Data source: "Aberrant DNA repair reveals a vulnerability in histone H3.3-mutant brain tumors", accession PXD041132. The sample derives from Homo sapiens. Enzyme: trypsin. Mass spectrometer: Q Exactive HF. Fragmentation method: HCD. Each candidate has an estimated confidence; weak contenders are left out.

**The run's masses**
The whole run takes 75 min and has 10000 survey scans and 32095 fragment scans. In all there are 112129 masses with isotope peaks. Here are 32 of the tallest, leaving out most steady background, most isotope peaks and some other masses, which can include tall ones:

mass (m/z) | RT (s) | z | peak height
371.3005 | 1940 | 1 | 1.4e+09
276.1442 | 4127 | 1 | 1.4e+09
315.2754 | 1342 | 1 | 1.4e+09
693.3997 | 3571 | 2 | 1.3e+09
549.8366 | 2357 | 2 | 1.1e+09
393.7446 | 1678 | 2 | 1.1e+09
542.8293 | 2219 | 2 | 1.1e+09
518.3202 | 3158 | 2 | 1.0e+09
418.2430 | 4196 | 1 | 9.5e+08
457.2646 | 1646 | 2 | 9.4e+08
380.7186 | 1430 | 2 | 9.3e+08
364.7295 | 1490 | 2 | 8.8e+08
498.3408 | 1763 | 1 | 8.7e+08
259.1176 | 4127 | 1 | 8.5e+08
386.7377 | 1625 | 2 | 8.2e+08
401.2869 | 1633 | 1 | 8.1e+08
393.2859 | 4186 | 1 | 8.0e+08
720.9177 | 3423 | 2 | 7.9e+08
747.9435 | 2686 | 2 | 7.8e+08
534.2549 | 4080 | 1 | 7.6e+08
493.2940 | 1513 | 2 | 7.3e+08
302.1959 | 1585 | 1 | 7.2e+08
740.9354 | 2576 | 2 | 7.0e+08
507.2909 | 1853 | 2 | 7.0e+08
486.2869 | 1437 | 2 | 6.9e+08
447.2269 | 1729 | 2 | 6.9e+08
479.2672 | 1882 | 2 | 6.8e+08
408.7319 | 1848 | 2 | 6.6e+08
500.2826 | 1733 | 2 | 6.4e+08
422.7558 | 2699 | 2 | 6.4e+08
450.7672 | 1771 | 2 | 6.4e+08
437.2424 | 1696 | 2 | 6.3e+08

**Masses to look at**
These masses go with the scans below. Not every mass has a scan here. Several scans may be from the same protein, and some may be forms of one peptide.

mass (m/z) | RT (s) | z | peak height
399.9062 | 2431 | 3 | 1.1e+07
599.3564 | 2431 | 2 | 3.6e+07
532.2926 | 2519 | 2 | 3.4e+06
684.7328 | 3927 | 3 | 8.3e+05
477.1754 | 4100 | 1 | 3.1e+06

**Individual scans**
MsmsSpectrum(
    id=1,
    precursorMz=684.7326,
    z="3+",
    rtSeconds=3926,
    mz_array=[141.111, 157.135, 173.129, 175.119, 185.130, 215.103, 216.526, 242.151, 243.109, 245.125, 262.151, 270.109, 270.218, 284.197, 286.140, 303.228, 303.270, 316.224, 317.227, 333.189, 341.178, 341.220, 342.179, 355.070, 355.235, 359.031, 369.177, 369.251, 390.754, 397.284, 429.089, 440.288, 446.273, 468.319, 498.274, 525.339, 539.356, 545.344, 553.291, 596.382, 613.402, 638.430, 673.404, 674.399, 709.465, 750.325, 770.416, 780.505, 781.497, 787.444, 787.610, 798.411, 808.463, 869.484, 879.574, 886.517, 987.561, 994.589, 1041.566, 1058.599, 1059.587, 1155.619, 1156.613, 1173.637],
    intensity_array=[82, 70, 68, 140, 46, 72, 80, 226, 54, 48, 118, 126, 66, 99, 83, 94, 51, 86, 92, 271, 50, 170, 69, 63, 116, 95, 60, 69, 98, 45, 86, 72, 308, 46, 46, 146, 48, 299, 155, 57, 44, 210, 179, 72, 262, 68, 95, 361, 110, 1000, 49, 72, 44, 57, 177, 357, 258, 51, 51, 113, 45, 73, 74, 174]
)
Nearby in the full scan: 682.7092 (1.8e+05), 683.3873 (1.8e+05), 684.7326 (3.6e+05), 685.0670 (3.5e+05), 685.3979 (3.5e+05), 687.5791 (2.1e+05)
Call: GK[Propionyl]VK[Propionyl]LAAVDATVNQVLASR (prob. 0.85)
From: Protein disulfide-isomerase A6 (PDIA6, Q15084)
Matched peaks: 157.135 int. LA-CO, 175.119 y1+, 185.130 int. LA, 215.103 int. VD, 242.151 b2+, 243.109 int. NQ, 245.125 y2-NH3+, 262.151 y2+, 284.197 int. K[Propionyl]V, 286.140 int. AVD, 333.189 y3+, 341.220 b3+, 342.179 int. VNQ, 355.235 b6++, 369.251 int. K[Propionyl]LA, 390.754 b7++, 397.284 int. VK[Propionyl]L, 440.288 b8++, 446.273 y4+, 468.319 int. K[Propionyl]VK[Propionyl], 525.339 b4+, 545.344 y5+, 638.430 b5+, 673.404 y6+, 709.465 b6+, 770.416 y7-NH3+, 780.505 b7+, 787.444 y7+, 869.484 y8-NH3+, 879.574 b8+, 886.517 y8+, 987.561 y9+, 994.589 b9+, 1041.566 y10-NH3+, 1058.599 y10+, 1155.619 y11-H2O+, 1156.613 y11-NH3+, 1173.637 y11+

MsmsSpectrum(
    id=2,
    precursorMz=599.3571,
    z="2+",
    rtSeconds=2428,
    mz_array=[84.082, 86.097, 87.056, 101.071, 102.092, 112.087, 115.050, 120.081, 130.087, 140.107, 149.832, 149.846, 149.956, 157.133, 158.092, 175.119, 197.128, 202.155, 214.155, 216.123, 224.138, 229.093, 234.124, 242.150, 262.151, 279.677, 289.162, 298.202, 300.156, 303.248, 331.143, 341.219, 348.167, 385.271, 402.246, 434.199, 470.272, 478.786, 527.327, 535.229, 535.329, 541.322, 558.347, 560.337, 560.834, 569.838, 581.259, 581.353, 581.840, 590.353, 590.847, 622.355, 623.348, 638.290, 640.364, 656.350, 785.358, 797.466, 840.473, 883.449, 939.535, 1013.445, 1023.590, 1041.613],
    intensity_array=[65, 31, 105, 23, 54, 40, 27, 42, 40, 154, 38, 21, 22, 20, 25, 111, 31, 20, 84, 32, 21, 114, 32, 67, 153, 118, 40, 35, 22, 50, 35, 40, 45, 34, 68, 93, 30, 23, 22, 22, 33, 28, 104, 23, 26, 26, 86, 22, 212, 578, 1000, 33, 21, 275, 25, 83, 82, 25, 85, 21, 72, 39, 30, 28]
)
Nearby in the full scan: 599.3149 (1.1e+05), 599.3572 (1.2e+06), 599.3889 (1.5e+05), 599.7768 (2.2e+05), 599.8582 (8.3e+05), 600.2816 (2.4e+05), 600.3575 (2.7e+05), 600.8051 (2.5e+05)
Call: QLVK[Propionyl]DRLGGR (prob. 0.90)
From: Protein disulfide-isomerase A6 (PDIA6, Q15084)
Matched peaks: 86.097 immonium L/I, 87.056 int. GG-CO, 101.071 a1+, 112.087 immonium R-NH3, 115.050 int. GG, 158.092 y1-NH3+, 175.119 y1+, 214.155 a2+, 224.138 b2-H2O+, 242.150 b2+, 279.677 y5++, 289.162 y3+, 300.156 int. K[Propionyl]D, 341.219 b3+, 402.246 y4+, 470.272 y8-NH3++, 478.786 y8++, 535.329 y9++, 541.322 y5-NH3+, 558.347 y5+, 590.353 precursor-H2O++, 590.847 precursor-NH3++, 622.355 b5-H2O+, 640.364 b5+, 656.350 y6-NH3+, 840.473 y7-NH3+, 939.535 y8-NH3+, 1023.590 b9+

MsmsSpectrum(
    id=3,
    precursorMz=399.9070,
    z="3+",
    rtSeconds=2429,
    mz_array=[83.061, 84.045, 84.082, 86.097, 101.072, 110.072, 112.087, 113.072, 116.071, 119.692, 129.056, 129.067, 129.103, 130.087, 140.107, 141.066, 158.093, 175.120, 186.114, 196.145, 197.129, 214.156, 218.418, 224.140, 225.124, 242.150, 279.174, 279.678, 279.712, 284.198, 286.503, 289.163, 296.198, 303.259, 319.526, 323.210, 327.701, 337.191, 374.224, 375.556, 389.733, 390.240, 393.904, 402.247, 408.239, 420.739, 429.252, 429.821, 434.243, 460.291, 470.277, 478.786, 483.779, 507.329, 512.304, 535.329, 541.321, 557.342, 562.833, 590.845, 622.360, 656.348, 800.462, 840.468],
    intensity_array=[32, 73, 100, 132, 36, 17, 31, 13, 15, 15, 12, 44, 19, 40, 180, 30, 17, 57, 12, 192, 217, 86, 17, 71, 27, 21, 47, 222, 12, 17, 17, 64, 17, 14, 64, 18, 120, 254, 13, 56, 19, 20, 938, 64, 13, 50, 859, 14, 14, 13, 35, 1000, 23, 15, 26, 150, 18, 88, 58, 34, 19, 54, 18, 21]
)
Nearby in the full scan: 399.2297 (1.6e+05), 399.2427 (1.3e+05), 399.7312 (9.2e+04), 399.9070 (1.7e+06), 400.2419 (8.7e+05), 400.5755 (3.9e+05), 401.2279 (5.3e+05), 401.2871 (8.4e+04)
The same neutral mass as scan 2, in a different charge state and at about the same time. The peaks in common include that scan's b2+, y1+, y3+, y4+, y5++, y8++ and y9++.
Call: QLVK[Propionyl]DRLGGR (prob. 0.90)
From: Protein disulfide-isomerase A6 (PDIA6, Q15084)
Matched peaks: 84.045 immonium Q-NH3, 86.097 immonium L/I, 101.072 a1+, 112.087 immonium R-NH3, 158.093 y1-NH3+, 175.120 y1+, 214.156 a2+, 224.140 b2-H2O+, 225.124 b2-NH3+, 242.150 b2+, 279.678 y5++, 284.198 int. VK[Propionyl], 286.503 y7+++, 289.163 y3+, 319.526 y8+++, 323.210 b3-H2O+, 337.191 y6++, 389.733 b6-H2O++, 393.904 precursor-H2O+++, 402.247 y4+, 420.739 y7-NH3++, 429.252 y7++, 470.277 y8-NH3++, 478.786 y8++, 507.329 b4-H2O+, 512.304 b9++, 535.329 y9++, 541.321 y5-NH3+, 622.360 b5-H2O+, 656.348 y6-NH3+, 840.468 y7-NH3+

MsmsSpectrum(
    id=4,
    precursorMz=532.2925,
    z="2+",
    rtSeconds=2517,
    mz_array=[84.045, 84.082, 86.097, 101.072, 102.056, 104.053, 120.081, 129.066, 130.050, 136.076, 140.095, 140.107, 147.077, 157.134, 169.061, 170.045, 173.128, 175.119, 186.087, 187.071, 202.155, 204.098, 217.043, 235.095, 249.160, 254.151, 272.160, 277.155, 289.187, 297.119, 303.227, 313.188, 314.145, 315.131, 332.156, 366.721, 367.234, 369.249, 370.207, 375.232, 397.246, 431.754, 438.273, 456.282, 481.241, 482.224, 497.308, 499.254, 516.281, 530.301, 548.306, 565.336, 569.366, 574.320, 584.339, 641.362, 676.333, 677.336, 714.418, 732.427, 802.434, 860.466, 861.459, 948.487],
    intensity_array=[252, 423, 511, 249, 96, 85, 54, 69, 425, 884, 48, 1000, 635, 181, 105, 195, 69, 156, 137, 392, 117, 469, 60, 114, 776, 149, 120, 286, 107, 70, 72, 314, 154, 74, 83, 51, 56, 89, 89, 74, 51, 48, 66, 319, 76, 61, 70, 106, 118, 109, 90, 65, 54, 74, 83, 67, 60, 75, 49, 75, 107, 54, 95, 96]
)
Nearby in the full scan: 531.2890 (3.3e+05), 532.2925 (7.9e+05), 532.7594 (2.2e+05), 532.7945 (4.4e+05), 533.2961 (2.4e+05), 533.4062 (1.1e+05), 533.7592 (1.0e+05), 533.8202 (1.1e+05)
Call: YLSK[Propionyl]K[Propionyl]QGQ (prob. 0.90)
From: Ubiquitin-like domain-containing CTD phosphatase 1 (UBLCP1, Q8WVY7)
Matched peaks: 84.045 immonium Q-NH3, 86.097 immonium L/I, 101.072 immonium Q, 129.066 y1-H2O+, 130.050 y1-NH3+, 136.076 immonium Y, 147.077 y1+, 186.087 y2-H2O+, 187.071 y2-NH3+, 204.098 y2+, 249.160 a2+, 254.151 int. SK[Propionyl]-H2O, 272.160 int. SK[Propionyl], 277.155 b2+, 313.188 int. K[Propionyl]Q, 314.145 y3-H2O+, 315.131 y3-NH3+, 332.156 y3+, 366.721 b5++, 369.249 int. K[Propionyl]K[Propionyl], 370.207 int. K[Propionyl]QG, 438.273 int. SK[Propionyl]K[Propionyl]-H2O, 456.282 int. SK[Propionyl]K[Propionyl], 497.308 int. K[Propionyl]K[Propionyl]Q, 499.254 y4-NH3+, 516.281 y4+, 530.301 b4-H2O+, 548.306 b4+, 569.366 int. LSK[Propionyl]K[Propionyl], 584.339 int. SK[Propionyl]K[Propionyl]Q, 714.418 b5-H2O+, 732.427 b5+

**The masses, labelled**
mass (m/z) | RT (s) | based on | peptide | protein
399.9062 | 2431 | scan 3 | QLVK[Propionyl]DRLGGR | PDIA6
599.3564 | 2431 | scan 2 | QLVK[Propionyl]DRLGGR | PDIA6
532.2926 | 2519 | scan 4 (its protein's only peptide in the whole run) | YLSK[Propionyl]K[Propionyl]QGQ | UBLCP1 (rests on one peptide)
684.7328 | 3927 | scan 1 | GK[Propionyl]VK[Propionyl]LAAVDATVNQVLASR | PDIA6
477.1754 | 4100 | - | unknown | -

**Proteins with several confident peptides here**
- Scans 1, 2 and 3: 2 peptides of Protein disulfide-isomerase A6 (PDIA6, Q15084). These scans cover residues 133-142 and 213-231 of its 440 residues.